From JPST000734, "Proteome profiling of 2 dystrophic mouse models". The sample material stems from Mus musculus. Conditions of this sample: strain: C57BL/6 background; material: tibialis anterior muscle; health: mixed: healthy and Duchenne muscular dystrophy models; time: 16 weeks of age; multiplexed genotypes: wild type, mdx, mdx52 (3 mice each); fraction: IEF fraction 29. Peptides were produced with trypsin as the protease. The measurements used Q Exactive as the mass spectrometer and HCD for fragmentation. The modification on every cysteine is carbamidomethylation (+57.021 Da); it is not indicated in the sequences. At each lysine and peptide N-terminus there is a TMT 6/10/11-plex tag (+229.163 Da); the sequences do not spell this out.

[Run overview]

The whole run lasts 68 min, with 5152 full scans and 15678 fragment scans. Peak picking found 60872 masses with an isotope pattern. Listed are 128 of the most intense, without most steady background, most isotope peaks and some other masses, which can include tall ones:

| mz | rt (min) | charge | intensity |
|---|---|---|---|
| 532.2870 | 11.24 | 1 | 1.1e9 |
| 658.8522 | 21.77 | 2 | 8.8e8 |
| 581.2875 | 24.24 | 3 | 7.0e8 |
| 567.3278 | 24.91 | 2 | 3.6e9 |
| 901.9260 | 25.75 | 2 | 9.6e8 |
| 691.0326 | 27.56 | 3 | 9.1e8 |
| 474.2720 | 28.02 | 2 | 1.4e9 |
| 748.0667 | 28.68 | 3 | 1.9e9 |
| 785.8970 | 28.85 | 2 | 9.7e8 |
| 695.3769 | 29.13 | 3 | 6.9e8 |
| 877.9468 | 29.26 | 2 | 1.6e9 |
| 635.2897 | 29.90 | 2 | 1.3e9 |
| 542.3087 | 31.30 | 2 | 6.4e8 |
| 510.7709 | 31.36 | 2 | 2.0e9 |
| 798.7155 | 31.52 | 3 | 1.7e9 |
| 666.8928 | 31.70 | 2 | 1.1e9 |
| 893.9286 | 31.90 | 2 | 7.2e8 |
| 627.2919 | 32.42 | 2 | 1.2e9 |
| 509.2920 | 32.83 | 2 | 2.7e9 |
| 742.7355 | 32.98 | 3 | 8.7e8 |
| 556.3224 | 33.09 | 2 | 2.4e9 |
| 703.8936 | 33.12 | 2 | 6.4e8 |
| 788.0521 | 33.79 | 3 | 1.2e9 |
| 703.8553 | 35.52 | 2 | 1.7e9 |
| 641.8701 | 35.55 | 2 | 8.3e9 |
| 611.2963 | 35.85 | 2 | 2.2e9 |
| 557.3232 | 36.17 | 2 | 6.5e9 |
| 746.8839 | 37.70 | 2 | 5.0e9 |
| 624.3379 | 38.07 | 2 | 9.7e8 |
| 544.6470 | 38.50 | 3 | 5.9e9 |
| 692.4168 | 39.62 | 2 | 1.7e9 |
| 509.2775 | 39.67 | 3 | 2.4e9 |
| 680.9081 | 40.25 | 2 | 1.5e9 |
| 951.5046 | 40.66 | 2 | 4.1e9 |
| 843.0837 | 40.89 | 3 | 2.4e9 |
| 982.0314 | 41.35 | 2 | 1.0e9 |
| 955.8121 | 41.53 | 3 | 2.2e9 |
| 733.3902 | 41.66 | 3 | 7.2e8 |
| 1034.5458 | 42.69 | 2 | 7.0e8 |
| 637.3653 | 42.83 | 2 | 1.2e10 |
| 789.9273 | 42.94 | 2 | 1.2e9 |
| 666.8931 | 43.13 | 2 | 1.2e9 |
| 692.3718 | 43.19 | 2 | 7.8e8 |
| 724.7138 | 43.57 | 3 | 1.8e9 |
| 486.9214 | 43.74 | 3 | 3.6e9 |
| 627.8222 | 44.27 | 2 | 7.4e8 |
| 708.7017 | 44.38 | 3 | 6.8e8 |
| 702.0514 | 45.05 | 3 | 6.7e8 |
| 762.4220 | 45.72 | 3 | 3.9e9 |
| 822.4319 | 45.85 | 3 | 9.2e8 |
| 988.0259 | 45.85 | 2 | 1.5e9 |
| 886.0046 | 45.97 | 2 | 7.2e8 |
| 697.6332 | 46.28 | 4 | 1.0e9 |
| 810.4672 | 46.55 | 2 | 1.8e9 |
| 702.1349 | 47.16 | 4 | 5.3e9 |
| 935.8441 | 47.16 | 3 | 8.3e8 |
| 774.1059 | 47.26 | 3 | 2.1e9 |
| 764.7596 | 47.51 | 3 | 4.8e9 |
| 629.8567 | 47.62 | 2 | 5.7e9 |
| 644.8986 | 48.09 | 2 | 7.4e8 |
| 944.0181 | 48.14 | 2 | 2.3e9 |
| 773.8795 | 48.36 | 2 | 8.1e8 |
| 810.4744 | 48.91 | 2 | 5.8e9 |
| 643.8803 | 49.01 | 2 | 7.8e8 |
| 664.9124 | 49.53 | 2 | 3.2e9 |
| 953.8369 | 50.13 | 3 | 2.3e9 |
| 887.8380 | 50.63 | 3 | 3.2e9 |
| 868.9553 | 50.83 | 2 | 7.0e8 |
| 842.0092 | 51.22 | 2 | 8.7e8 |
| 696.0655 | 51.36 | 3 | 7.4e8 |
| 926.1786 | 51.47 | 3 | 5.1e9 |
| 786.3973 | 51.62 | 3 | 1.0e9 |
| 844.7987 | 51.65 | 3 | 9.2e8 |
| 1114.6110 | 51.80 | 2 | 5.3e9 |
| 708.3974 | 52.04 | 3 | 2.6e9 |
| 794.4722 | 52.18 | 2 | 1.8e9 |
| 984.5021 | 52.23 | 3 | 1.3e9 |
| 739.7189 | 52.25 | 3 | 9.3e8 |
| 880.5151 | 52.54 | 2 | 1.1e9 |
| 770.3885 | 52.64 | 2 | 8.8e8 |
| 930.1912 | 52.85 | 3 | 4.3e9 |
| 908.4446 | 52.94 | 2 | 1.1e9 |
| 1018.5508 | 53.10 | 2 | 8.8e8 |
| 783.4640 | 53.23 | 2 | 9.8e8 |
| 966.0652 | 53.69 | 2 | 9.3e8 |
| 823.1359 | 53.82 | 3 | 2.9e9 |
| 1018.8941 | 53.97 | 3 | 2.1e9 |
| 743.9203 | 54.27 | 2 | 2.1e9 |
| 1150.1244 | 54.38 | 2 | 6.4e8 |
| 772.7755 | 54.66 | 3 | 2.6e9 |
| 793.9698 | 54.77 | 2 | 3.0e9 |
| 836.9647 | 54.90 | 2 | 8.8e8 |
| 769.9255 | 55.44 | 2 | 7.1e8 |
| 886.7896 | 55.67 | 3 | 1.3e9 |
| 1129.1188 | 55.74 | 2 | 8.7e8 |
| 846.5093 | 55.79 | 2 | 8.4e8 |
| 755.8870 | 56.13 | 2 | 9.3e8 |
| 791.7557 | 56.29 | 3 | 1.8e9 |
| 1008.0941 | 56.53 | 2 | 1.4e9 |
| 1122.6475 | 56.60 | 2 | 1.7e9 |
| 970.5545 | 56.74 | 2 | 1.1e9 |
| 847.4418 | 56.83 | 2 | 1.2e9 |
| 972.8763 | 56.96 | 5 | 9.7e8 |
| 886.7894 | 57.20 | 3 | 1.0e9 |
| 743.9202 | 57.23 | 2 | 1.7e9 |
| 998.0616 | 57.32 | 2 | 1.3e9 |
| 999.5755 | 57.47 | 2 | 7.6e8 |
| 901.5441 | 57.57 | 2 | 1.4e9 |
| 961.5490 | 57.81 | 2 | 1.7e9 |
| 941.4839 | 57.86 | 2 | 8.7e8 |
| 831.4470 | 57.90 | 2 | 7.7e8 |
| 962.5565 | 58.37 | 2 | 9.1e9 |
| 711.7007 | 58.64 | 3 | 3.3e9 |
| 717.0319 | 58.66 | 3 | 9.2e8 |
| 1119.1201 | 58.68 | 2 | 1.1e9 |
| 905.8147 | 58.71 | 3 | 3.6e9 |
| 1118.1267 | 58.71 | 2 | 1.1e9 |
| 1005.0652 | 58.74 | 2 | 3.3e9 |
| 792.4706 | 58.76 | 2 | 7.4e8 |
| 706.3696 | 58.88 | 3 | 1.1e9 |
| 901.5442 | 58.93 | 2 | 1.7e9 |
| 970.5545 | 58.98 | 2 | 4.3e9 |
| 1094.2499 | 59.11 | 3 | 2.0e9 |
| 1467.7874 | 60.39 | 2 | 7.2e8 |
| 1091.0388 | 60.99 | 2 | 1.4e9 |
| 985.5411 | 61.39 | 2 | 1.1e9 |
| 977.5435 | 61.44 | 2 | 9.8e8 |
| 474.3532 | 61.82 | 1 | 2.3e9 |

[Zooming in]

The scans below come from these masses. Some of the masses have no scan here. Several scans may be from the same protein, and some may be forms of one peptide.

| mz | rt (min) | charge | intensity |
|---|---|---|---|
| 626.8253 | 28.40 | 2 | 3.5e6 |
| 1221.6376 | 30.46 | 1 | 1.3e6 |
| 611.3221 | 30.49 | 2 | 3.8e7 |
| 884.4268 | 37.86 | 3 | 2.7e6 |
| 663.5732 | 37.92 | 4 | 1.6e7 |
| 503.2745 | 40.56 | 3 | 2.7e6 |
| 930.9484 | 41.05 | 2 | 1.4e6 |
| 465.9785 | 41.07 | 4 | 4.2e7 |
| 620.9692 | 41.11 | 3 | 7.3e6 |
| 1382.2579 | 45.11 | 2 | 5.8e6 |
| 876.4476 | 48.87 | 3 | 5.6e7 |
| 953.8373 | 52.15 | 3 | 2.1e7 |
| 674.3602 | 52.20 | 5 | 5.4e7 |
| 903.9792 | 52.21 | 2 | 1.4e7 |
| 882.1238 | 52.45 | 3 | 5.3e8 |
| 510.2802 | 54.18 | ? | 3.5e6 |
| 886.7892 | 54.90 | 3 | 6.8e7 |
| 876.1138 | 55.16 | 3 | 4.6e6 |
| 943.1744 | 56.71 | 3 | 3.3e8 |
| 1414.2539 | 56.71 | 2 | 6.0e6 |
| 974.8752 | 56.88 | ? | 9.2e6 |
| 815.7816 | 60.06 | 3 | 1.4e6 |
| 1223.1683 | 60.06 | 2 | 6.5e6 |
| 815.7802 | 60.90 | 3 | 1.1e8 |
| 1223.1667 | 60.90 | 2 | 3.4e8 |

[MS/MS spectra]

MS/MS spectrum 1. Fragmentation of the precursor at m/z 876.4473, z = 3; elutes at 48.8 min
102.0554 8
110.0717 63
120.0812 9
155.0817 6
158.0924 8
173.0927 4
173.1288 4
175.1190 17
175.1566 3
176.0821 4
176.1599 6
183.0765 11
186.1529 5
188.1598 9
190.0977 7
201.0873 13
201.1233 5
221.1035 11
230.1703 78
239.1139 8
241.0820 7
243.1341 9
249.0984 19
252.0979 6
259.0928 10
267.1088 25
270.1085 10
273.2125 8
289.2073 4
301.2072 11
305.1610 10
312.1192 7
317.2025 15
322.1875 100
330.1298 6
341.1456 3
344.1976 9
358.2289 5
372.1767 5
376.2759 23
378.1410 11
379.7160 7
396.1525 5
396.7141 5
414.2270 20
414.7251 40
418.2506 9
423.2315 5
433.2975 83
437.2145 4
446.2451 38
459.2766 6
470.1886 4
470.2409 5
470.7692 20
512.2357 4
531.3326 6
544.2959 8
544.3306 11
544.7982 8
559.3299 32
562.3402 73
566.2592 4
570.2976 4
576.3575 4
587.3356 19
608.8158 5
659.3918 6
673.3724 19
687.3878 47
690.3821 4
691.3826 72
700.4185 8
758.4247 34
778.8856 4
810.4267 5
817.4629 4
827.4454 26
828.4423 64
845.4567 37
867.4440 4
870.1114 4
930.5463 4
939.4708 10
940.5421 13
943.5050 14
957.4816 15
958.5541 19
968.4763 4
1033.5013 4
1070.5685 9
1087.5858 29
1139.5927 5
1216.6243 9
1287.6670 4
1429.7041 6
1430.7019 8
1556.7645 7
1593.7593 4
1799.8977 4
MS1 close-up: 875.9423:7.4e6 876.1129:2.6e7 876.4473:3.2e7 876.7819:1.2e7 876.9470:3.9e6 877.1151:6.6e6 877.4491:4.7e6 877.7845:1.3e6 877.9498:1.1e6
Likeliest peptide: unassigned

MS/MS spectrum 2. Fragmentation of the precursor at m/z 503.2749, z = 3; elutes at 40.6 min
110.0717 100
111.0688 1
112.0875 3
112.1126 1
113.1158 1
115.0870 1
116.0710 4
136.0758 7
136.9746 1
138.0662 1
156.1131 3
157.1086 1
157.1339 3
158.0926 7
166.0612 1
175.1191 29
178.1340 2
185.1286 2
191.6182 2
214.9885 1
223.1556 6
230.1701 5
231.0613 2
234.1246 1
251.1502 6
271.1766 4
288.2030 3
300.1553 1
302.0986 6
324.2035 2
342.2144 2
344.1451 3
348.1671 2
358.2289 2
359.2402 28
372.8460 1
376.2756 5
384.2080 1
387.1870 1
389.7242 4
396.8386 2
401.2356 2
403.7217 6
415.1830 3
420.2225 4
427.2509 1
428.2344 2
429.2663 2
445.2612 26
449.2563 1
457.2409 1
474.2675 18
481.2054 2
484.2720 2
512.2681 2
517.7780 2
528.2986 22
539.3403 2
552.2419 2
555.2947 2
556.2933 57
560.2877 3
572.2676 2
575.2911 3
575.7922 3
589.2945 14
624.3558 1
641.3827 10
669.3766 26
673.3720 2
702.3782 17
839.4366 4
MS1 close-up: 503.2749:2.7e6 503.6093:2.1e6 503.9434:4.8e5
Likeliest peptide: D[-18.0106]TQLHLDDALR [likely]; DT[-18.0106]QLHLDDALR [unlikely]
These differ only in where the modification sits.
Peak labels, taking the likeliest candidate:
110.07,immonium H
112.09,immonium R-NH3
157.11,y1-H2O
157.13,int AL-CO
158.09,y1-NH3
175.12,y1
185.13,int AL
223.16,int LH-CO
230.17,cleaved tag
231.06,int DD
251.15,int LH
271.18,y2-NH3
288.20,y2
300.16,int DAL
302.10,int DDA
342.21,y3-NH3
344.15,int LDD
359.24,y3
403.72,b5^2
415.18,int LDDA
420.22,y7^2
428.23,b2
457.24,y4-NH3
474.27,y4
481.21,int HLDD
517.78,b7^2
528.30,a3
556.29,b3
572.27,y5-NH3
575.29,b8^2
575.79,b8^2 13C
589.29,y5
641.38,a4
669.38,b4
702.38,y6
839.44,y7

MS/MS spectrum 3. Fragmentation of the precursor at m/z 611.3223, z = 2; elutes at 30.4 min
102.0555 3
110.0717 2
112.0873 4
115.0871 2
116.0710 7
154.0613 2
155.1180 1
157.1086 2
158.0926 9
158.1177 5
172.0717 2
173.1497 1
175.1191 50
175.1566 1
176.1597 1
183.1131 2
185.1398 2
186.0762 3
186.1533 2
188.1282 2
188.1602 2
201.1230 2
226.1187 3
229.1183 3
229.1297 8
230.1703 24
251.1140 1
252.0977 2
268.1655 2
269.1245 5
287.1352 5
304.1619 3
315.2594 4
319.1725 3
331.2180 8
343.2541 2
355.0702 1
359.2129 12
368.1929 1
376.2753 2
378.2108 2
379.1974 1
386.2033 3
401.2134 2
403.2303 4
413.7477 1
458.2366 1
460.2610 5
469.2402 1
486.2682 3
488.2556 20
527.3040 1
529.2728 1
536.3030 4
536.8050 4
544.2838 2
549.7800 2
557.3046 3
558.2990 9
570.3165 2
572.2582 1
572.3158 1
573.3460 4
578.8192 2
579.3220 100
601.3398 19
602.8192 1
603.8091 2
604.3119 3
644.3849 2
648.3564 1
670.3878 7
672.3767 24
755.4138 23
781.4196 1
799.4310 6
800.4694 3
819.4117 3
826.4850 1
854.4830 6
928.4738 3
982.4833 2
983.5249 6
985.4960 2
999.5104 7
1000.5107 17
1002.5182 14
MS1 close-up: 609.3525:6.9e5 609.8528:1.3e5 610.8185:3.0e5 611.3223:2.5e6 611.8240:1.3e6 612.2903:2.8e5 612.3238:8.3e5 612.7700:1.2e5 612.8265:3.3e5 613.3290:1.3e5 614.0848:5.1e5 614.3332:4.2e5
Likeliest peptide: EQ[+0.9840]LAM[+15.9949]VER [confident]
Peak labels:
102.06,immonium E
112.09,immonium R-NH3
157.11,y1-H2O
158.09,y1-NH3
175.12,y1
230.17,cleaved tag
287.14,y2-NH3
304.16,y2
331.22,a1
359.21,b1
386.20,y3-NH3
403.23,y3
460.26,a2
486.27,y4-CH4SO
488.26,b2
557.30,y5-CH4SO
573.35,a3
579.32,precursor-CH4SO^2
601.34,b3
644.38,a4
670.39,y6-CH4SO
672.38,b4
755.41,b5-CH4SO
799.43,y7-CH4SO
819.41,b5
854.48,b6-CH4SO
983.52,b7-CH4SO

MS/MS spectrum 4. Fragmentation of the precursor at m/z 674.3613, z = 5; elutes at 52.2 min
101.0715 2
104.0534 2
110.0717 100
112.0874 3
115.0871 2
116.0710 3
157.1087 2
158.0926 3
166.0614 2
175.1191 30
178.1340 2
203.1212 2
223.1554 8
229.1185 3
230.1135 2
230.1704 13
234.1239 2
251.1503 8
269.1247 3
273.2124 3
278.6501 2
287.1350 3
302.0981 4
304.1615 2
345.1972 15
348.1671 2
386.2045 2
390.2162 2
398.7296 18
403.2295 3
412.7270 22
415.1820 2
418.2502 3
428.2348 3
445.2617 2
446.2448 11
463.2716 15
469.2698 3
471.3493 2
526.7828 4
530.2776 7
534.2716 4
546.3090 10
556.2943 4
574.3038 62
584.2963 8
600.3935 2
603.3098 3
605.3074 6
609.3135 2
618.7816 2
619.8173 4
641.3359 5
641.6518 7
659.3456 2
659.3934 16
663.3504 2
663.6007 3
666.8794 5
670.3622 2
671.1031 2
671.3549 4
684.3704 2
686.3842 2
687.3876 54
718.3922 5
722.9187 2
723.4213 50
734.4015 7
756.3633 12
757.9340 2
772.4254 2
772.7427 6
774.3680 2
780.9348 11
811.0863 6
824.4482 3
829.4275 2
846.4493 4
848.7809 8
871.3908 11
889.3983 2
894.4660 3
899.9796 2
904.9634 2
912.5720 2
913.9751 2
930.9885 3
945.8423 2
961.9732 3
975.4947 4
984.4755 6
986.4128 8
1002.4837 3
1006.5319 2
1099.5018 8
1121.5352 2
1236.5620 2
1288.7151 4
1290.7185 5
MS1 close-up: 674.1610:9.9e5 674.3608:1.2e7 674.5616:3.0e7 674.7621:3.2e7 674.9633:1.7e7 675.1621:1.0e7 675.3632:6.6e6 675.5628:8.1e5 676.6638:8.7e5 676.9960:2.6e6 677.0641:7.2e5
Compared with scan 3, the neutral mass is about 2146.14 Da heavier. Recurring here: scan 3's y1, y2 and y3.
Likeliest peptide: DTQLHLDDALRGQDDLKEQLAMVER [confident]
Peak labels:
101.07,immonium Q
104.05,immonium M
110.07,immonium H
112.09,immonium R-NH3
157.11,y1-H2O
158.09,y1-NH3
175.12,y1
223.16,int LH-CO
229.12,int LD
230.11,int TQ
230.17,cleaved tag
251.15,int LH
287.14,y2-NH3
302.10,int DDA
304.16,y2
345.20,b1
386.20,y3-NH3
403.23,y3
412.73,b5^2
415.18,int LDDA
418.25,a2
428.23,b2-H2O
446.24,b2
469.27,b6^2
471.35,int LK
526.78,b7^2
534.27,y4
546.31,a3
556.29,b3-H2O
574.30,b3
584.30,b8^2
600.39,int LKE
603.31,b14^3
605.31,y5
619.82,b9^2
641.65,b15^3
659.39,a4
666.88,y9^2
670.36,b4-NH3
687.39,b4
718.39,y6
723.42,y10^2
734.40,y17^3
772.43,y11-NH3^2
772.74,y18^3
780.93,y11^2
811.09,y19^3
824.45,b5
829.43,y7-NH3
846.45,y7
848.78,y20^3
894.47,y21^3
930.99,y14^2
961.97,b15^2
975.49,y8

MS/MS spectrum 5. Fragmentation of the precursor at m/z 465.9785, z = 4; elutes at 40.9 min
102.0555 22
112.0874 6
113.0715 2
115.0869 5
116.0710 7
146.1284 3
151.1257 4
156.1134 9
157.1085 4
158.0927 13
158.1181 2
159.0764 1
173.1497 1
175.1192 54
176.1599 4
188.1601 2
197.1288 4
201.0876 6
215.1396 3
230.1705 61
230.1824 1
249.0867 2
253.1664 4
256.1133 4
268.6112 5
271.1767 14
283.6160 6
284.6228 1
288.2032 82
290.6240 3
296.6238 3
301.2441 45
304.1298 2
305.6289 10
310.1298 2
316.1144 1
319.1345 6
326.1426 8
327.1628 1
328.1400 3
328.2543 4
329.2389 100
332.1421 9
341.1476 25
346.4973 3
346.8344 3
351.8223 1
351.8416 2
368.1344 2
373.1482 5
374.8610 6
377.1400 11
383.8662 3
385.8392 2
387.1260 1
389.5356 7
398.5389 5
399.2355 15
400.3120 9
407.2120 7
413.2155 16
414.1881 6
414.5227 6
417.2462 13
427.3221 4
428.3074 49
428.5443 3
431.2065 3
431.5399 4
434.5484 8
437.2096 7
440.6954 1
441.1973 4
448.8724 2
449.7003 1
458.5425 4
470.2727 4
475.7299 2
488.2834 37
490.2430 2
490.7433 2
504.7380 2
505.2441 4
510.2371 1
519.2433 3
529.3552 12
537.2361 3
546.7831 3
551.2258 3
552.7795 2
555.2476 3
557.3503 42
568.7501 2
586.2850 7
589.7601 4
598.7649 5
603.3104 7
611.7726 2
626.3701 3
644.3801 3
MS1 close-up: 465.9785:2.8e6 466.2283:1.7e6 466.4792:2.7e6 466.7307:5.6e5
Likeliest peptide: VVESM[+15.9949]QSTLDAEIR, carrying a calcium ion in place of two protons (+37.947 Da) at an undetermined site [probable]
Peak labels:
102.06,immonium E
112.09,immonium R-NH3
157.11,y1-H2O
158.09,y1-NH3
175.12,y1
197.13,int TL-H2O
201.09,int AE
215.14,int TL
230.17,cleaved tag
271.18,y2-NH3
288.20,y2
301.24,a1
329.24,b1
399.24,y3-H2O
400.31,a2
417.25,y3
428.31,b2
470.27,y4-H2O
488.28,y4
529.36,a3
557.35,b3
626.37,b4-H2O
644.38,b4

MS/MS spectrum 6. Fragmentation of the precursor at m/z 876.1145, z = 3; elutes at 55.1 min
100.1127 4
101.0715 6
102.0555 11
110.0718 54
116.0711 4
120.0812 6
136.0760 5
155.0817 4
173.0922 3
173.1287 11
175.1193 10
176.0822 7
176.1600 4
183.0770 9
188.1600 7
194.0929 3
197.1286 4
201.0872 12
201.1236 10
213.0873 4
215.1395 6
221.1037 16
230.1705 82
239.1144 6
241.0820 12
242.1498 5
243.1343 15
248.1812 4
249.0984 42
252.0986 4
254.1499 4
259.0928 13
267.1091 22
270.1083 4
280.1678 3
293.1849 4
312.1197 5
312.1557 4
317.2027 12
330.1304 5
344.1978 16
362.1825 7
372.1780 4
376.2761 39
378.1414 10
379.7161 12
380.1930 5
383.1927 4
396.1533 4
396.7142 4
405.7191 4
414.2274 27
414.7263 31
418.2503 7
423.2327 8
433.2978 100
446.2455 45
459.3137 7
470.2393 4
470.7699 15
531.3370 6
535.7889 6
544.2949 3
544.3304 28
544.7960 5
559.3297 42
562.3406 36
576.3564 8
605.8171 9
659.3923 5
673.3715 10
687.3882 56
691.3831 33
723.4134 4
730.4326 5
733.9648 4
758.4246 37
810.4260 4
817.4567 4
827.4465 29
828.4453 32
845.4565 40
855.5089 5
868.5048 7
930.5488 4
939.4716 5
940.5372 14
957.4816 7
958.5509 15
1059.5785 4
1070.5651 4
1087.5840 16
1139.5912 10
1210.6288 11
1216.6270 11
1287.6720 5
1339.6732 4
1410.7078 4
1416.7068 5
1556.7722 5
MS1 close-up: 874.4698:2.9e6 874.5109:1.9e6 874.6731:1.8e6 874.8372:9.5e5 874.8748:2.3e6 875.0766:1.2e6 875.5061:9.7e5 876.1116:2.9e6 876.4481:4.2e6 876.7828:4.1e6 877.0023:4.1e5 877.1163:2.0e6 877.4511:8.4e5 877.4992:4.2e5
Likeliest peptide: SELQASLEEAEAS[-18.0106]LEHEEGK [probable]
Peak labels:
101.07,immonium Q
102.06,immonium E
110.07,immonium H
173.09,int EA-CO
173.13,int SL-CO
183.08,int EA-H2O
201.09,int EA
201.12,int SL
215.14,int EL-CO
230.17,cleaved tag
239.11,int EH-CO
241.08,int EE-H2O
242.15,int LQ
243.13,int EL
249.10,int EH-H2O
252.10,int EAS[-18.0106]-H2O
254.15,int AS[-18.0106]L
259.09,int EE
267.11,int EH
270.11,int EAS[-18.0106]
312.12,int EEA-H2O
312.16,int S[-18.0106]LE
317.20,b1
330.13,int EEA
362.18,int LEH-H2O
372.18,int LEE
376.28,y1
378.14,int EHE-H2O
380.19,int LEH
383.19,int EAS[-18.0106]L
396.15,int EHE
405.72,y5-H2O^2
414.73,y5^2
418.25,a2
433.30,y2
446.25,b2
470.24,y6-H2O^2
531.34,a3
535.79,y7^2
544.33,y3-H2O
559.33,b3
562.34,y3
605.82,y9^2
659.39,a4
673.37,y4-H2O
687.39,b4
691.38,y4
730.43,a5
758.42,b5
810.43,y5-H2O
827.45,b6-H2O
828.45,y5
845.46,b6
930.55,a7
939.47,y6-H2O
940.54,b7-H2O
957.48,y6
958.55,b7
1070.57,y7
1087.58,b8
1139.59,y8
1210.63,y9
1216.63,b9
1287.67,b10
1339.67,y10
1410.71,y11
1416.71,b11
1556.77,b13

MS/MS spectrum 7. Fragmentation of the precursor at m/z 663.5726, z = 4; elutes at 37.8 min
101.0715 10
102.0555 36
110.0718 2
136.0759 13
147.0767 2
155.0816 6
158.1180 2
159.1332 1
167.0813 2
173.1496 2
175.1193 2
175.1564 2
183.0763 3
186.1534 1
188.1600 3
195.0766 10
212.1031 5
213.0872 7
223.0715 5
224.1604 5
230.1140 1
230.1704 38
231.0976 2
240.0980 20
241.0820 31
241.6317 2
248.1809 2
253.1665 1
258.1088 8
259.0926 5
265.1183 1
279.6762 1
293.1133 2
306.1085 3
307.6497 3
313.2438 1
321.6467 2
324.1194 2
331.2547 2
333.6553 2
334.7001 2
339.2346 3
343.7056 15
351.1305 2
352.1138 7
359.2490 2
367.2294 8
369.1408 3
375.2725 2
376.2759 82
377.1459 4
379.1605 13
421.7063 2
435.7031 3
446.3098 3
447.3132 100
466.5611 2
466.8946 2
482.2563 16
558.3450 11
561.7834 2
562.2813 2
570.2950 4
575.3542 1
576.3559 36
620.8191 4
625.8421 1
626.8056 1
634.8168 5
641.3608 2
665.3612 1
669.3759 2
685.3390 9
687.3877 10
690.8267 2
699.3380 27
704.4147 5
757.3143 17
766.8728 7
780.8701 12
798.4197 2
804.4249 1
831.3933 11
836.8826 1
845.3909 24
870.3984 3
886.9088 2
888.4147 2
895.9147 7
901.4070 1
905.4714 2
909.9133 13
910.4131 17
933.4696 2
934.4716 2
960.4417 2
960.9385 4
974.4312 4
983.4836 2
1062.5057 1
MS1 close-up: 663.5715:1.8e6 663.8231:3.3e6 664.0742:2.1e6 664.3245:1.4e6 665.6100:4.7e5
Likeliest peptide: HDCDLLREQ[+0.9840]YEEEQEAK [confident]
Peak labels:
101.07,immonium Q
102.06,immonium E
110.07,immonium H
136.08,immonium Y
224.16,y2^2
230.11,int EQ-CO
230.17,cleaved tag
231.10,int EQ[+0.9840]-CO
240.10,int EQ-H2O
241.08,int EQ[+0.9840]-H2O
241.63,b2^2
258.11,int EQ
259.09,int EQ[+0.9840]
265.12,int Q[+0.9840]Y-CO
279.68,y3-H2O^2
293.11,int Q[+0.9840]Y
321.65,b3^2
339.23,a1
343.71,y4-H2O^2
359.25,y1-NH3
367.23,b1
376.28,y1
379.16,b4^2
435.70,b5^2
447.31,y2
466.56,b9^3
466.89,b9^3 13C
482.26,b2
558.35,y3-H2O
561.78,b7-NH3^2
562.28,b7-NH3^2 13C
570.30,b7^2
576.36,y3
634.82,b8^2
687.39,y4-NH3
690.83,b9-NH3^2
699.34,b9^2
704.41,y4
757.31,b4
780.87,b10^2
836.88,b11-NH3^2
845.39,b11^2
870.40,b5
901.41,b12-NH3^2
909.91,b12^2
910.41,b12^2 13C
974.43,b13^2
983.48,b6

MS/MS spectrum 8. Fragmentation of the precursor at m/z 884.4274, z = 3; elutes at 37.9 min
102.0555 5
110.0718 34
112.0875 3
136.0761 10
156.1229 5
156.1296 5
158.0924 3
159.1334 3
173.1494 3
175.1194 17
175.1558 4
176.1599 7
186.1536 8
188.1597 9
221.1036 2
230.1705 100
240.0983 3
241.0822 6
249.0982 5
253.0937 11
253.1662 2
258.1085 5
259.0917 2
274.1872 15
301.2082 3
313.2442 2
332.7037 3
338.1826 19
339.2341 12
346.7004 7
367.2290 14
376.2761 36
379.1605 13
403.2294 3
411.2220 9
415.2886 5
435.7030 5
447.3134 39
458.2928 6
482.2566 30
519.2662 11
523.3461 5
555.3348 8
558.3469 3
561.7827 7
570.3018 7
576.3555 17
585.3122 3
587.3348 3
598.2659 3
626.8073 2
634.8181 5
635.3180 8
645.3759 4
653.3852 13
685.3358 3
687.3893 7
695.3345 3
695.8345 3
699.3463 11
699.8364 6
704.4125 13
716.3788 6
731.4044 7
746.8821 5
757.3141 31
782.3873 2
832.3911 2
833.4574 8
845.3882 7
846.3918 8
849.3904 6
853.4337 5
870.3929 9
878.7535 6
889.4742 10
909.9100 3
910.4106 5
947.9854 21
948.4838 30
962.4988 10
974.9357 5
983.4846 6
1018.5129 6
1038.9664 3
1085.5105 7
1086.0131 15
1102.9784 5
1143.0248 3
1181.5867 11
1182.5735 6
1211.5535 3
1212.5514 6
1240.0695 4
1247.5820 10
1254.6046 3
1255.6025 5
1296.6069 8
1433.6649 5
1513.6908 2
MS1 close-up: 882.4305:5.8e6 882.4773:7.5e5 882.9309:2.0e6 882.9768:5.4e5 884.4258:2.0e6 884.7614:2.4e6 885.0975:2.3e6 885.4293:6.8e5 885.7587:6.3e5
The same neutral mass as scan 7, in a different charge state and at about the same time. The peaks in common include scan 7's b6, b8^2, b11^2, b12^2, y1, y2, y3 and y4.
Likeliest peptide: HDCDLLREQ[+0.9840]YEEEQEAK [confident]
Peak labels:
102.06,immonium E
110.07,immonium H
112.09,immonium R-NH3
136.08,immonium Y
230.17,cleaved tag
240.10,int EQ-H2O
241.08,int EQ[+0.9840]-H2O
258.11,int EQ
259.09,int EQ[+0.9840]
339.23,a1
367.23,b1
376.28,y1
379.16,b4^2
435.70,b5^2
447.31,y2
482.26,b2
558.35,y3-H2O
561.78,b7-NH3^2
576.36,y3
634.82,b8^2
635.32,b8^2 13C
687.39,y4-NH3
704.41,y4
757.31,b4
833.46,y5
845.39,b11^2
870.39,b5
878.75,precursor-NH3^3
909.91,b12^2
910.41,b12^2 13C
947.99,y13^2
948.48,y13^2 13C
962.50,y6
983.48,b6
1085.51,y15^2
1086.01,y15^2 13C
1102.98,b15^2
1143.02,y16^2
1254.60,y8

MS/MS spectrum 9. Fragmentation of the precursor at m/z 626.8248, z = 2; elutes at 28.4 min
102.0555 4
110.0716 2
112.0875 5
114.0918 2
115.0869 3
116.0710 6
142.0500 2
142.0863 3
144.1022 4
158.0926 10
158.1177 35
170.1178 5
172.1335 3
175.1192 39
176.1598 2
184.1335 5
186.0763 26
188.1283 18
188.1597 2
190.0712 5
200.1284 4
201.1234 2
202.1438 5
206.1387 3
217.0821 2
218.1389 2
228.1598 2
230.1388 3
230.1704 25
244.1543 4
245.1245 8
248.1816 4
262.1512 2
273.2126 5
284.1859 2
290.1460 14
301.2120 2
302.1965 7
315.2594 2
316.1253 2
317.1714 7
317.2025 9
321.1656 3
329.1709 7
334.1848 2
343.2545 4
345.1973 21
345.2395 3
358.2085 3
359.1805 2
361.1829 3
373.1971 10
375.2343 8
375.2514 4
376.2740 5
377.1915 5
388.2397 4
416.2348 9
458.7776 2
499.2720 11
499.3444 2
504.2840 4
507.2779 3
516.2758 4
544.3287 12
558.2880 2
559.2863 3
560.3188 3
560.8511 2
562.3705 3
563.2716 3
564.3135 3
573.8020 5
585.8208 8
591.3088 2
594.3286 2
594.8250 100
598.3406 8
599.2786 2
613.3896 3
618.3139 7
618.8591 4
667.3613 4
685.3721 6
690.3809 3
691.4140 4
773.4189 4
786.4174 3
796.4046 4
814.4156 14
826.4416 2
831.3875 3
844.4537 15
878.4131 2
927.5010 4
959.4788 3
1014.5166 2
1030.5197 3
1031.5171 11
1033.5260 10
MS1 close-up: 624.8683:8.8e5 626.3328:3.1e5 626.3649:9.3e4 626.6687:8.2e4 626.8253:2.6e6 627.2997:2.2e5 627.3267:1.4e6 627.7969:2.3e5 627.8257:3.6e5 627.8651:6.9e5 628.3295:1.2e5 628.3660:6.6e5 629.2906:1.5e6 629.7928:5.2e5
Likeliest peptide: DAM[+15.9949]VSQ[+0.9840]LSR [confident]
Peak labels:
112.09,immonium R-NH3
158.09,y1-NH3
175.12,y1
230.17,cleaved tag
245.12,y2-NH3
262.15,y2
317.20,a1
345.20,b1
358.21,y3-NH3
375.23,y3
388.24,a2
416.23,b2
499.27,b3-CH4SO
504.28,y4
563.27,b3
591.31,y5
594.83,precursor-CH4SO^2
598.34,b4-CH4SO
618.31,precursor-NH3^2
685.37,b5-CH4SO
690.38,y6
773.42,y7-CH4SO
814.42,b6-CH4SO
844.45,y8-CH4SO
878.41,b6
927.50,b7-CH4SO

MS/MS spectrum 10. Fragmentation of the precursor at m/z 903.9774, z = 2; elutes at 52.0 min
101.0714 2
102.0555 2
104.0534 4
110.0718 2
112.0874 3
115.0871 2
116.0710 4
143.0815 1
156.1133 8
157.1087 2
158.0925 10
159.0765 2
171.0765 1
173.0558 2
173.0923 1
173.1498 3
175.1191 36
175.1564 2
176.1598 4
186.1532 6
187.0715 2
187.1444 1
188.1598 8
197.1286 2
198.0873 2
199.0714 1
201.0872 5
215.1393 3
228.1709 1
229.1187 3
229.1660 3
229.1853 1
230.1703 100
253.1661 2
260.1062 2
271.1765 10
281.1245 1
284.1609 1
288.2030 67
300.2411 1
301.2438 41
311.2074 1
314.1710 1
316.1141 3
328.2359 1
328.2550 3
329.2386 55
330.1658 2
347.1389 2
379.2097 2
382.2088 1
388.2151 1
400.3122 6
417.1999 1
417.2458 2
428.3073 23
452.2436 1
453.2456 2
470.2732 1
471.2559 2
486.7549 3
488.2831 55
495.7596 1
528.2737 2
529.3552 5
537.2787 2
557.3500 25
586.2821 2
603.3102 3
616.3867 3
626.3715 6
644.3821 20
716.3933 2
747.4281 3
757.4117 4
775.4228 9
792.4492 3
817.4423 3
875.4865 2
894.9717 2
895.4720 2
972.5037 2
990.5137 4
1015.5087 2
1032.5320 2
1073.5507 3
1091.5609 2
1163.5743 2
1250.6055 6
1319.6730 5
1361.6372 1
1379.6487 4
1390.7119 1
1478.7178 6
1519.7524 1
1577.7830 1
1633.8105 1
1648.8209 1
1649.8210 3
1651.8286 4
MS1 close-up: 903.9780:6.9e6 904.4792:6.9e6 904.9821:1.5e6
Against scan 5, this peptide measures about 53.94 Da lighter. The peaks in common include scan 5's b1, b2, b3, b4, y1, y2, y3 and y4.
Likeliest peptide: VVESMQSTLDAEIR [confident]
Peak labels:
101.07,immonium Q
102.06,immonium E
104.05,immonium M
112.09,immonium R-NH3
157.11,y1-H2O
158.09,y1-NH3
159.08,int DA-CO
173.09,int AE-CO
175.12,y1
187.07,int DA
187.14,int TL-CO
197.13,int TL-H2O
201.09,int AE
215.14,int TL
229.12,int VE
230.17,cleaved tag
260.11,int MQ
271.18,y2-NH3
288.20,y2
301.24,a1
314.17,int AEI
316.11,int DAE
329.24,b1
330.17,int TLD
347.14,int SMQ
400.31,a2
417.20,int STLD
417.25,y3
428.31,b2
470.27,y4-H2O
471.26,y4-NH3
488.28,y4
529.36,a3
557.35,b3
586.28,y5-NH3
603.31,y5
616.39,a4
626.37,b4-H2O
644.38,b4
716.39,y6
747.43,a5
757.41,b5-H2O
775.42,b5
817.44,y7
894.97,precursor-H2O^2
895.47,precursor-NH3^2
972.50,b7-H2O
990.51,b7
1015.51,y9-NH3
1032.53,y9
1073.55,b8-H2O
1091.56,b8
1163.57,y10
1250.61,y11
1319.67,b10
1361.64,y12-H2O
1379.65,y12
1390.71,b11
1478.72,y13
1519.75,b12

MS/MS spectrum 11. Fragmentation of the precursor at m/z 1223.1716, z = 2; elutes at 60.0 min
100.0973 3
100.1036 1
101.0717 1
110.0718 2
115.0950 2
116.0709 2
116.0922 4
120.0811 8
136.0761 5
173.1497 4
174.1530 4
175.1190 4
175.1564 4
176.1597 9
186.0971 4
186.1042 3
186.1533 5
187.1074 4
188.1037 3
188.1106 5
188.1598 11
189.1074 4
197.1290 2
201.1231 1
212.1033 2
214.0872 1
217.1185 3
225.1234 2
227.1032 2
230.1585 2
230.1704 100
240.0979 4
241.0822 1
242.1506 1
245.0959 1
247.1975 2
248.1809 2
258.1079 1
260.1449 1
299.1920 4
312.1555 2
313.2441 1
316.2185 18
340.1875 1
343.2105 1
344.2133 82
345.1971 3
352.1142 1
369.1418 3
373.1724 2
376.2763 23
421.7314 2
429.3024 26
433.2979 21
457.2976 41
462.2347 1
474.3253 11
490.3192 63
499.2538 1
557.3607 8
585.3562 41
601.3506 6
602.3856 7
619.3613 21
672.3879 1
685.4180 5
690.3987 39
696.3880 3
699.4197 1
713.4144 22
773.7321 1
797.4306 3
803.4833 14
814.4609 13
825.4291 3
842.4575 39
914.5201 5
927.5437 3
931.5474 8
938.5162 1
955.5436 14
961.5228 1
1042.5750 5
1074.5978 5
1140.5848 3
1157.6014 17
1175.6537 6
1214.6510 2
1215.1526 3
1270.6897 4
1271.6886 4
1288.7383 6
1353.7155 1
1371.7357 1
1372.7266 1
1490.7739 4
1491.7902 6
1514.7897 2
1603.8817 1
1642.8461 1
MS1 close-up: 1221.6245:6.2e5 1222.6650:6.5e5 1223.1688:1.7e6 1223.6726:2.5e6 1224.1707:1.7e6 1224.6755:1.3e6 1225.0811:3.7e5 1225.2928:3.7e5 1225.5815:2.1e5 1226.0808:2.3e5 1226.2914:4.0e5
Likeliest peptide: NLQQEISDLTE[+14.0157]QIAEGGK [probable]
Peak labels:
101.07,immonium Q
201.12,int IS
230.17,cleaved tag
240.10,int QE-H2O
242.15,int LQ
258.11,int QE
316.22,a1
344.21,b1
373.17,int TE[+14.0157]Q
376.28,y1
429.30,a2
433.30,y2
457.30,b2
490.32,y3
499.25,int LQQE
557.36,a3
585.36,b3
601.35,y4-H2O
619.36,y4
672.39,y5-H2O
685.42,a4
690.40,y5
696.39,b4-NH3
713.41,b4
803.48,y6
814.46,a5
825.43,b5-NH3
842.46,b5
914.52,y7-NH3
927.54,a6
931.55,y7
938.52,b6-NH3
955.54,b6
1042.58,b7
1074.60,y8
1140.58,b8-NH3
1157.60,b8
1175.65,y9
1214.65,precursor-NH3^2
1215.15,precursor-NH3^2 13C
1270.69,b9
1271.69,b9 13C
1288.74,y10
1353.72,b10-H2O
1371.74,b10
1514.79,b11
1603.88,y13
1642.85,b12

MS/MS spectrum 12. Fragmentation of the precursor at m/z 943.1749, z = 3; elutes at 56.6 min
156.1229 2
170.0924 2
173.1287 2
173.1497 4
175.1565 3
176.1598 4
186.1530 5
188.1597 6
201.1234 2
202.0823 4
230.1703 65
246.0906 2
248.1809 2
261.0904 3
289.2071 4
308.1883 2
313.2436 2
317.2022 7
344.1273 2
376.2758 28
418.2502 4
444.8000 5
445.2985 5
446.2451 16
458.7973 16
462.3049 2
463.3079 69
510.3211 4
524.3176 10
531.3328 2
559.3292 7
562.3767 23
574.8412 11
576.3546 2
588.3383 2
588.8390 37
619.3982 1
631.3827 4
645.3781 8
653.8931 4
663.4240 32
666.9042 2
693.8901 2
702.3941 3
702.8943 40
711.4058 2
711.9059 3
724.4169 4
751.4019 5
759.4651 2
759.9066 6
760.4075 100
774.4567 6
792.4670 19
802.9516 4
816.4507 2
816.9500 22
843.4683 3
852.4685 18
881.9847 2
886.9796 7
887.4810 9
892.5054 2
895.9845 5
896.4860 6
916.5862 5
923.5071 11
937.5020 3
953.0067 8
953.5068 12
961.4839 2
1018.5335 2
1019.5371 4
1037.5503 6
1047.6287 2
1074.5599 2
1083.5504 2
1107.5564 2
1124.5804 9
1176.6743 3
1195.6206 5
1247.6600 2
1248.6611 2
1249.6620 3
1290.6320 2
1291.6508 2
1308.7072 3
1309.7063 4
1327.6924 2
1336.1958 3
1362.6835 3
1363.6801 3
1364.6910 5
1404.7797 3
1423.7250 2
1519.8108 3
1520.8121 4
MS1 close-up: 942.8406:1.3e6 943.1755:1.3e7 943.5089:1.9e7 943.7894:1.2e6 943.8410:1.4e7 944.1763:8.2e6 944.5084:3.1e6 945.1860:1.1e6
Likeliest peptide: SELKMEIDDLASNMETVSK [confident]
Peak labels:
173.13,int TV-CO
201.12,int TV
202.08,int SN
230.17,cleaved tag
246.09,int NM
261.09,int ME
289.21,a1
317.20,b1
376.28,y1
418.25,a2
445.30,y2-H2O
446.25,b2
458.80,b4^2
463.31,y2
524.32,b5^2
531.33,a3
559.33,b3
562.38,y3
588.84,b6^2
645.38,b7^2
663.42,y4
693.89,b8-H2O^2
702.89,b8^2
751.40,b9-H2O^2
760.41,b9^2
774.46,y5-H2O
792.47,y5
816.95,b10^2
843.47,b11-H2O^2
852.47,b11^2
886.98,b12-H2O^2
887.48,b12-H2O^2 13C
895.98,b12^2
896.49,b12^2 13C
916.59,b4
923.51,y6
937.50,precursor-NH3^3
953.01,b13^2
953.51,b13^2 13C
1018.53,b14^2
1019.54,y7-H2O
1037.55,y7
1047.63,b5
1107.56,y8-NH3
1124.58,y8
1176.67,b6
1195.62,y9
1308.71,y10
1309.71,y10 13C
1404.78,b8
1423.73,y11
1519.81,b9
1520.81,b9 13C

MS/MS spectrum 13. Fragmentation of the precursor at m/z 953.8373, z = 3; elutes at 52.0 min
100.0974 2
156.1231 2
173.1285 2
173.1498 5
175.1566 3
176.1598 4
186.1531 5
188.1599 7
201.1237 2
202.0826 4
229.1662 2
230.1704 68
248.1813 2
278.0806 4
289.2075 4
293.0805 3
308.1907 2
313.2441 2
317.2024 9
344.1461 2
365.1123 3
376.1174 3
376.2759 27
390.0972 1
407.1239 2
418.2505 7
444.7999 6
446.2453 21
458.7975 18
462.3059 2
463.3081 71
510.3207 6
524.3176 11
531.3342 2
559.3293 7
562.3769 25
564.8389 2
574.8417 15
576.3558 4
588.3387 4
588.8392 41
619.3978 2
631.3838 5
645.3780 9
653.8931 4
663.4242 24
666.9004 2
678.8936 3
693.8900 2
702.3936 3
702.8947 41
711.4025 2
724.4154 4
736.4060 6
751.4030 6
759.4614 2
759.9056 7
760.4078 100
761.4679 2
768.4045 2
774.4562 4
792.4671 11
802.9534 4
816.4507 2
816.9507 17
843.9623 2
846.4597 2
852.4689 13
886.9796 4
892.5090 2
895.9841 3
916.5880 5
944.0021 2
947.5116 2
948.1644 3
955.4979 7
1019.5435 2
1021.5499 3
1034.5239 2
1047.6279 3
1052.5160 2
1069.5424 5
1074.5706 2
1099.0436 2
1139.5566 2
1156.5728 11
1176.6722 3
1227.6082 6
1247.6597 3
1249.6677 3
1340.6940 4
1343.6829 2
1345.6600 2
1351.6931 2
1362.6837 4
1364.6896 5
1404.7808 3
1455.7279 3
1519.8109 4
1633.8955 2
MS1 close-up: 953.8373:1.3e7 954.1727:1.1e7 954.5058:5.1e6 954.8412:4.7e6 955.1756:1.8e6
Compared with scan 12, this peptide measures about 31.99 Da heavier. Recurring here: scan 12's b10^2, b11^2, b12^2, y1, y2, y3, y4 and y5. Moved by the same mass, divided by the ion's charge: that scan's b14^2 to 1034.52, y6 to 955.50, y7 to 1069.54, y8 to 1156.57, y9 to 1227.61.
Likeliest peptide: SELKMEIDDLASNM[+31.9898]ETVSK [probable]
Peak labels:
173.13,int TV-CO
201.12,int TV
202.08,int SN
230.17,cleaved tag
278.08,int NM[+31.9898]
289.21,a1
293.08,int M[+31.9898]E
317.20,b1
344.15,int IDD
365.11,int SNM[+31.9898]
376.28,y1
407.12,int NM[+31.9898]E
418.25,a2
446.25,b2
458.80,b4^2
463.31,y2
524.32,b5^2
531.33,a3
559.33,b3
562.38,y3
588.84,b6^2
645.38,b7^2
663.42,y4
693.89,b8-H2O^2
702.89,b8^2
751.40,b9-H2O^2
760.41,b9^2
774.46,y5-H2O
792.47,y5
816.95,b10^2
843.96,b11-NH3^2
852.47,b11^2
886.98,b12-H2O^2
895.98,b12^2
916.59,b4
944.00,b13-H2O^2
948.16,precursor-NH3^3
955.50,y6
1034.52,b14^2
1047.63,b5
1052.52,y7-NH3
1069.54,y7
1099.04,b15^2
1139.56,y8-NH3
1156.57,y8
1176.67,b6
1227.61,y9
1340.69,y10
1404.78,b8
1455.73,y11
1519.81,b9

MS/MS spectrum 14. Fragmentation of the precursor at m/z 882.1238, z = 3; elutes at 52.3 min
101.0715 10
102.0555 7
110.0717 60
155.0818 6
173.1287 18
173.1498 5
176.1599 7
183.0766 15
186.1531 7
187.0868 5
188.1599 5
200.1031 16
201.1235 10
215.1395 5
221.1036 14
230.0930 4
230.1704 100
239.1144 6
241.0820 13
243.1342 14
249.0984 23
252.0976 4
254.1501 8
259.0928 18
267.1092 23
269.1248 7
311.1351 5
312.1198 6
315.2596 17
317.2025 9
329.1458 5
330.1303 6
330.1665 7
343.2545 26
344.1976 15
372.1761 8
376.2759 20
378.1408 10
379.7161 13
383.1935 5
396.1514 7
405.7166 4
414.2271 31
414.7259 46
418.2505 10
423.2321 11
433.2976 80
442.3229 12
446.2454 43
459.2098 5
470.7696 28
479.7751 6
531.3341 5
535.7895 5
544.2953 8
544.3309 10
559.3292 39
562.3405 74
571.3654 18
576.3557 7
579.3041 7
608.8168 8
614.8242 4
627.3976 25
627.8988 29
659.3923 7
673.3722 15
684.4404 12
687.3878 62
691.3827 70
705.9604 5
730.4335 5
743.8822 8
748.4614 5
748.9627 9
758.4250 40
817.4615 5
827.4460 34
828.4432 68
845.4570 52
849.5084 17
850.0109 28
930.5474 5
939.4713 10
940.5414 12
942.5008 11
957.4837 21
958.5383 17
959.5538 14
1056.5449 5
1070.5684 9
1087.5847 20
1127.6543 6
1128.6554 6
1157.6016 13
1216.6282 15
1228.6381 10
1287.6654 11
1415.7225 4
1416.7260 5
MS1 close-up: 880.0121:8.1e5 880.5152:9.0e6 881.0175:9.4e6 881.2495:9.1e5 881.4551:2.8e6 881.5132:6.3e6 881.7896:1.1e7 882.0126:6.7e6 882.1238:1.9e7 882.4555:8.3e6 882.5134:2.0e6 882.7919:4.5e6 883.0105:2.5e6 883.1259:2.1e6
Against scan 6, the neutral mass is about 18.03 Da heavier. Shared peaks include that scan's y2, y3, y4, y5, y5^2, y6, y7 and y7^2. Shifted by that mass, divided by the ion's charge: scan 6's y8 to 1157.60, y9 to 1228.64, y9^2 to 614.82.
Likeliest peptide: SELQASLEEAEASLEHEEGK [probable]
Peak labels:
101.07,immonium Q
102.06,immonium E
110.07,immonium H
173.13,int SL-CO
200.10,int QA
201.12,int SL
215.14,int EL-CO
230.17,cleaved tag
239.11,int EH-CO
241.08,int EE-H2O
243.13,int EL
249.10,int EH-H2O
259.09,int EE
267.11,int EH
312.12,int EEA-H2O
317.20,b1
330.13,int EEA
330.17,int SLE
372.18,int LEE
376.28,y1
378.14,int EHE-H2O
396.15,int EHE
405.72,y5-H2O^2
414.73,y5^2
418.25,a2
433.30,y2
446.25,b2
459.21,int SLEE
531.33,a3
535.79,y7^2
544.33,y3-H2O
559.33,b3
562.34,y3
579.30,y8^2
614.82,y9^2
659.39,a4
673.37,y4-H2O
687.39,b4
691.38,y4
730.43,a5
758.43,b5
817.46,a6
827.45,b6-H2O
828.44,y5
845.46,b6
930.55,a7
939.47,y6-H2O
957.48,y6
958.54,b7
1070.57,y7
1087.58,b8
1157.60,y8
1216.63,b9
1228.64,y9
1287.67,b10

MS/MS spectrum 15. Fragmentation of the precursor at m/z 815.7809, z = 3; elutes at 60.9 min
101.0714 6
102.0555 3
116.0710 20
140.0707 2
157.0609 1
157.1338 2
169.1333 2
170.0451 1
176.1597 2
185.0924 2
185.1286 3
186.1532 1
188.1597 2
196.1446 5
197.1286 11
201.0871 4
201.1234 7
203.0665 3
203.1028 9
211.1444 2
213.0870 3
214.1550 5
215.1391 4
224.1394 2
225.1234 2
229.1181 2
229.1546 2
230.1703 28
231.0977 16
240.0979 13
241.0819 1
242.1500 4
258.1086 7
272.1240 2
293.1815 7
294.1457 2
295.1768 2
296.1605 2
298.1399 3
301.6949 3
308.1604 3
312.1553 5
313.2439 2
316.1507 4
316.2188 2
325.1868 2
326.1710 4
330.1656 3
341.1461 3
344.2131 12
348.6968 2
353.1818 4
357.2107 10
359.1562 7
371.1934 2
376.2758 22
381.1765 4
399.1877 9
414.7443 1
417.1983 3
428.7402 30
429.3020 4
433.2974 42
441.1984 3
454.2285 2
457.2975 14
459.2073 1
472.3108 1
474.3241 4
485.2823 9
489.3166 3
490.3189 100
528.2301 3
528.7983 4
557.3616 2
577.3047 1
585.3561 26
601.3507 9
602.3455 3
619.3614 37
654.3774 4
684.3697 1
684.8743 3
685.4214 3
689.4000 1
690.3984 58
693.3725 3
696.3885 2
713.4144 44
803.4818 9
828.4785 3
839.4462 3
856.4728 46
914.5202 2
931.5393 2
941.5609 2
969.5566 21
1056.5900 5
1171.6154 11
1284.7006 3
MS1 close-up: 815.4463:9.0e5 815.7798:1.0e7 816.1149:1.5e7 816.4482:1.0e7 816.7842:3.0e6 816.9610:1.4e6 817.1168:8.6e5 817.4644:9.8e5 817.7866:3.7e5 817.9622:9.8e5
Same neutral mass as scan 11, in a different charge state. A modification may sit on another residue here, which would move the fragments between the two sites. The peaks in common include that scan's b4, y1, y2, y3, y4, y5, y6 and y7.
Likeliest peptide: NLQQE[+14.0157]ISDLTEQIAEGGK [probable]
Peak labels:
101.07,immonium Q
102.06,immonium E
157.13,int IA-CO
185.13,int IA
197.13,int LT-H2O
201.09,int AE
201.12,int IS
203.07,int SD
203.10,int TE-CO
213.09,int TE-H2O
214.16,int LQ-CO
215.14,int LT
229.12,int DL
230.17,cleaved tag
231.10,int TE
240.10,int EQ-H2O
242.15,int LQ
258.11,int EQ
272.12,int QE[+14.0157]
298.14,int ISD-H2O
312.16,int DLT-H2O
316.15,int ISD
316.22,a1
330.17,int DLT
341.15,int TEQ-H2O
344.21,b1
353.18,int EQI-H2O
359.16,int TEQ
371.19,int EQI
376.28,y1
417.20,int SDLT
429.30,a2
433.30,y2
457.30,b2
459.21,int E[+14.0157]ISD
472.31,y3-H2O
490.32,y3
557.36,a3
585.36,b3
601.35,y4-H2O
619.36,y4
685.42,a4
690.40,y5
696.39,b4-NH3
713.41,b4
803.48,y6
828.48,a5
839.45,b5-NH3
856.47,b5
914.52,y7-NH3
931.54,y7
941.56,a6
969.56,b6
1056.59,b7
1171.62,b8
1284.70,b9

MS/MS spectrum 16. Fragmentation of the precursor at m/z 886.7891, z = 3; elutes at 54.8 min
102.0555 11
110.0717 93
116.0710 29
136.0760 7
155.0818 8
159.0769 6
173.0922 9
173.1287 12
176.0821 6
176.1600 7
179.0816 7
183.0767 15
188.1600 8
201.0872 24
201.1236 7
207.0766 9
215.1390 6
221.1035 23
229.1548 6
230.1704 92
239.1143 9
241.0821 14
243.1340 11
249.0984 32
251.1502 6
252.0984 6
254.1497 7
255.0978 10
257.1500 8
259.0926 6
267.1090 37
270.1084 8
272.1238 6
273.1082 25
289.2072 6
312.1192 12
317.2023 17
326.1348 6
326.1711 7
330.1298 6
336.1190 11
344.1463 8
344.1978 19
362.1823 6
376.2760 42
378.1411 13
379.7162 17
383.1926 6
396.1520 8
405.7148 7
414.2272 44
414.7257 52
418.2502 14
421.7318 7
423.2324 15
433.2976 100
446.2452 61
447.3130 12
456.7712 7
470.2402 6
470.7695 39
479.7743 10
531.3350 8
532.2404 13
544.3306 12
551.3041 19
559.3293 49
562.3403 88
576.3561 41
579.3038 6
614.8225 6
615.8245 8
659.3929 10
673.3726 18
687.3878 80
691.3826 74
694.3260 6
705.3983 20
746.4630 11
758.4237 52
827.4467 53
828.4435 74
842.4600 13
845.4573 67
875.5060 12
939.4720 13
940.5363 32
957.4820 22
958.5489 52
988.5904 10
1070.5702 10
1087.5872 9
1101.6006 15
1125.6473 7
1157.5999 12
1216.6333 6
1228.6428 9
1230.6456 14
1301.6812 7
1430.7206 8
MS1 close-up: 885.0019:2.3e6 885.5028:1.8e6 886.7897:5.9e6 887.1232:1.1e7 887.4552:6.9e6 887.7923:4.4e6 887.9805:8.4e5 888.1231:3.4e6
Relative to scan 14, the neutral mass is about 14.00 Da heavier. Recurring here: that scan's y5, y5^2, y6, y7, y8, y8^2, y9 and y9^2. Shifted by that mass: scan 14's b8 to 1101.60, b9 to 1230.65, b10 to 1301.68.
Likeliest peptide: SELQASLE[+14.0157]EAEASLEHEEGK [probable]
Peak labels:
102.06,immonium E
110.07,immonium H
159.08,int AS
173.09,int EA-CO
173.13,int SL-CO
183.08,int EA-H2O
201.09,int EA
201.12,int SL
215.14,int EL-CO
229.15,int LE[+14.0157]-CO
230.17,cleaved tag
239.11,int EH-CO
241.08,int EE-H2O
243.13,int EL
249.10,int EH-H2O
255.10,int E[+14.0157]E-H2O
257.15,int LE[+14.0157]
259.09,int EE
267.11,int EH
272.12,int AEA
273.11,int E[+14.0157]E
289.21,a1
312.12,int EAE-H2O
317.20,b1
326.13,int E[+14.0157]EA-H2O
330.13,int EAE
344.15,int E[+14.0157]EA
376.28,y1
378.14,int EHE-H2O
396.15,int EHE
405.71,y5-H2O^2
414.73,y5^2
418.25,a2
433.30,y2
446.25,b2
470.24,y6-H2O^2
531.34,a3
544.33,y3-H2O
559.33,b3
562.34,y3
579.30,y8^2
614.82,y9^2
659.39,a4
673.37,y4-H2O
687.39,b4
691.38,y4
758.42,b5
827.45,b6-H2O
828.44,y5
845.46,b6
939.47,y6-H2O
940.54,b7-H2O
957.48,y6
958.55,b7
1070.57,y7
1101.60,b8
1157.60,y8
1228.64,y9
1230.65,b9
1301.68,b10
1430.72,b11

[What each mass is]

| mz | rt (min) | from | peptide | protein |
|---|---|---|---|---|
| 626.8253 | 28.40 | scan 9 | DAM[+15.9949]VSQ[+0.9840]LSR | Myh4 |
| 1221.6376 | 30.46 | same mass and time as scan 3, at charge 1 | EQ[+0.9840]LAM[+15.9949]VER | Myh4 (or a close relative) |
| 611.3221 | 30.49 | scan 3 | EQ[+0.9840]LAM[+15.9949]VER | Myh4 (or a close relative) |
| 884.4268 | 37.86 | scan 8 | HDCDLLREQ[+0.9840]YEEEQEAK | Myh4 (or a close relative) |
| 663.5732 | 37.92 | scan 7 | HDCDLLREQ[+0.9840]YEEEQEAK | Myh4 (or a close relative) |
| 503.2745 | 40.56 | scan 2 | D[-18.0106]TQLHLDDALR (site uncertain) | Myh4 (or a close relative) |
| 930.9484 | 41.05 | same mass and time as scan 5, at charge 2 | VVESM[+15.9949]QSTLDAEIR, carrying a calcium ion in place of two protons (+37.947 Da) at an undetermined site | Myh4 (or a close relative) |
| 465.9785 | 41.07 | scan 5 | VVESM[+15.9949]QSTLDAEIR with a calcium ion in place of two protons (+37.947 Da); the site is not settled | Myh4 (or a close relative) |
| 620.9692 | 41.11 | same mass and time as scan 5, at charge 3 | VVESM[+15.9949]QSTLDAEIR with a calcium ion in place of two protons (+37.947 Da) (unlocalised) | Myh4 (or a close relative) |
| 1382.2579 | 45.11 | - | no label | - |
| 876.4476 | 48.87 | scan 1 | no label | - |
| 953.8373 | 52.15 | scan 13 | SELKMEIDDLASNM[+31.9898]ETVSK | Myh4 |
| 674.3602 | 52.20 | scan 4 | DTQLHLDDALRGQDDLKEQLAMVER | Myh4 |
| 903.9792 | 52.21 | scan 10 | VVESMQSTLDAEIR | Myh4 (or a close relative) |
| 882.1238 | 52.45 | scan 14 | SELQASLEEAEASLEHEEGK | Myh4 |
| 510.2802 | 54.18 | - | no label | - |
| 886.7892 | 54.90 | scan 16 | SELQASLE[+14.0157]EAEASLEHEEGK | Myh4 |
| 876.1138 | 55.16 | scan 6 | SELQASLEEAEAS[-18.0106]LEHEEGK | Myh4 |
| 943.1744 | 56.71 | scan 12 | SELKMEIDDLASNMETVSK | Myh4 |
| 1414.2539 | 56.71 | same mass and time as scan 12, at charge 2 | SELKMEIDDLASNMETVSK | Myh4 |
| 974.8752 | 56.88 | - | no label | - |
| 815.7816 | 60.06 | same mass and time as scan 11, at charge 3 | NLQQEISDLTE[+14.0157]QIAEGGK | Myh4 (or a close relative) |
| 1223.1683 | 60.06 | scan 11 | NLQQEISDLTE[+14.0157]QIAEGGK | Myh4 (or a close relative) |
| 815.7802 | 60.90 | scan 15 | NLQQE[+14.0157]ISDLTEQIAEGGK | Myh4 (or a close relative) |
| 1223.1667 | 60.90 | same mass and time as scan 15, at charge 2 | NLQQE[+14.0157]ISDLTEQIAEGGK | Myh4 (or a close relative) |

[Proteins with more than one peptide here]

- Scans 2, 3, 4, 5, 6, 7, 8, 9, 10, 11, 12, 13, 14, 15 and 16: 9 peptides of Myosin-4 (Myh4, Q5SX39). These scans cover residues 1226-1244, 1299-1307, 1342-1358, 1508-1525, 1542-1561, 1597-1610 and 1656-1680 of its 1939 residues. 5 of the peptides could also come from a close relative.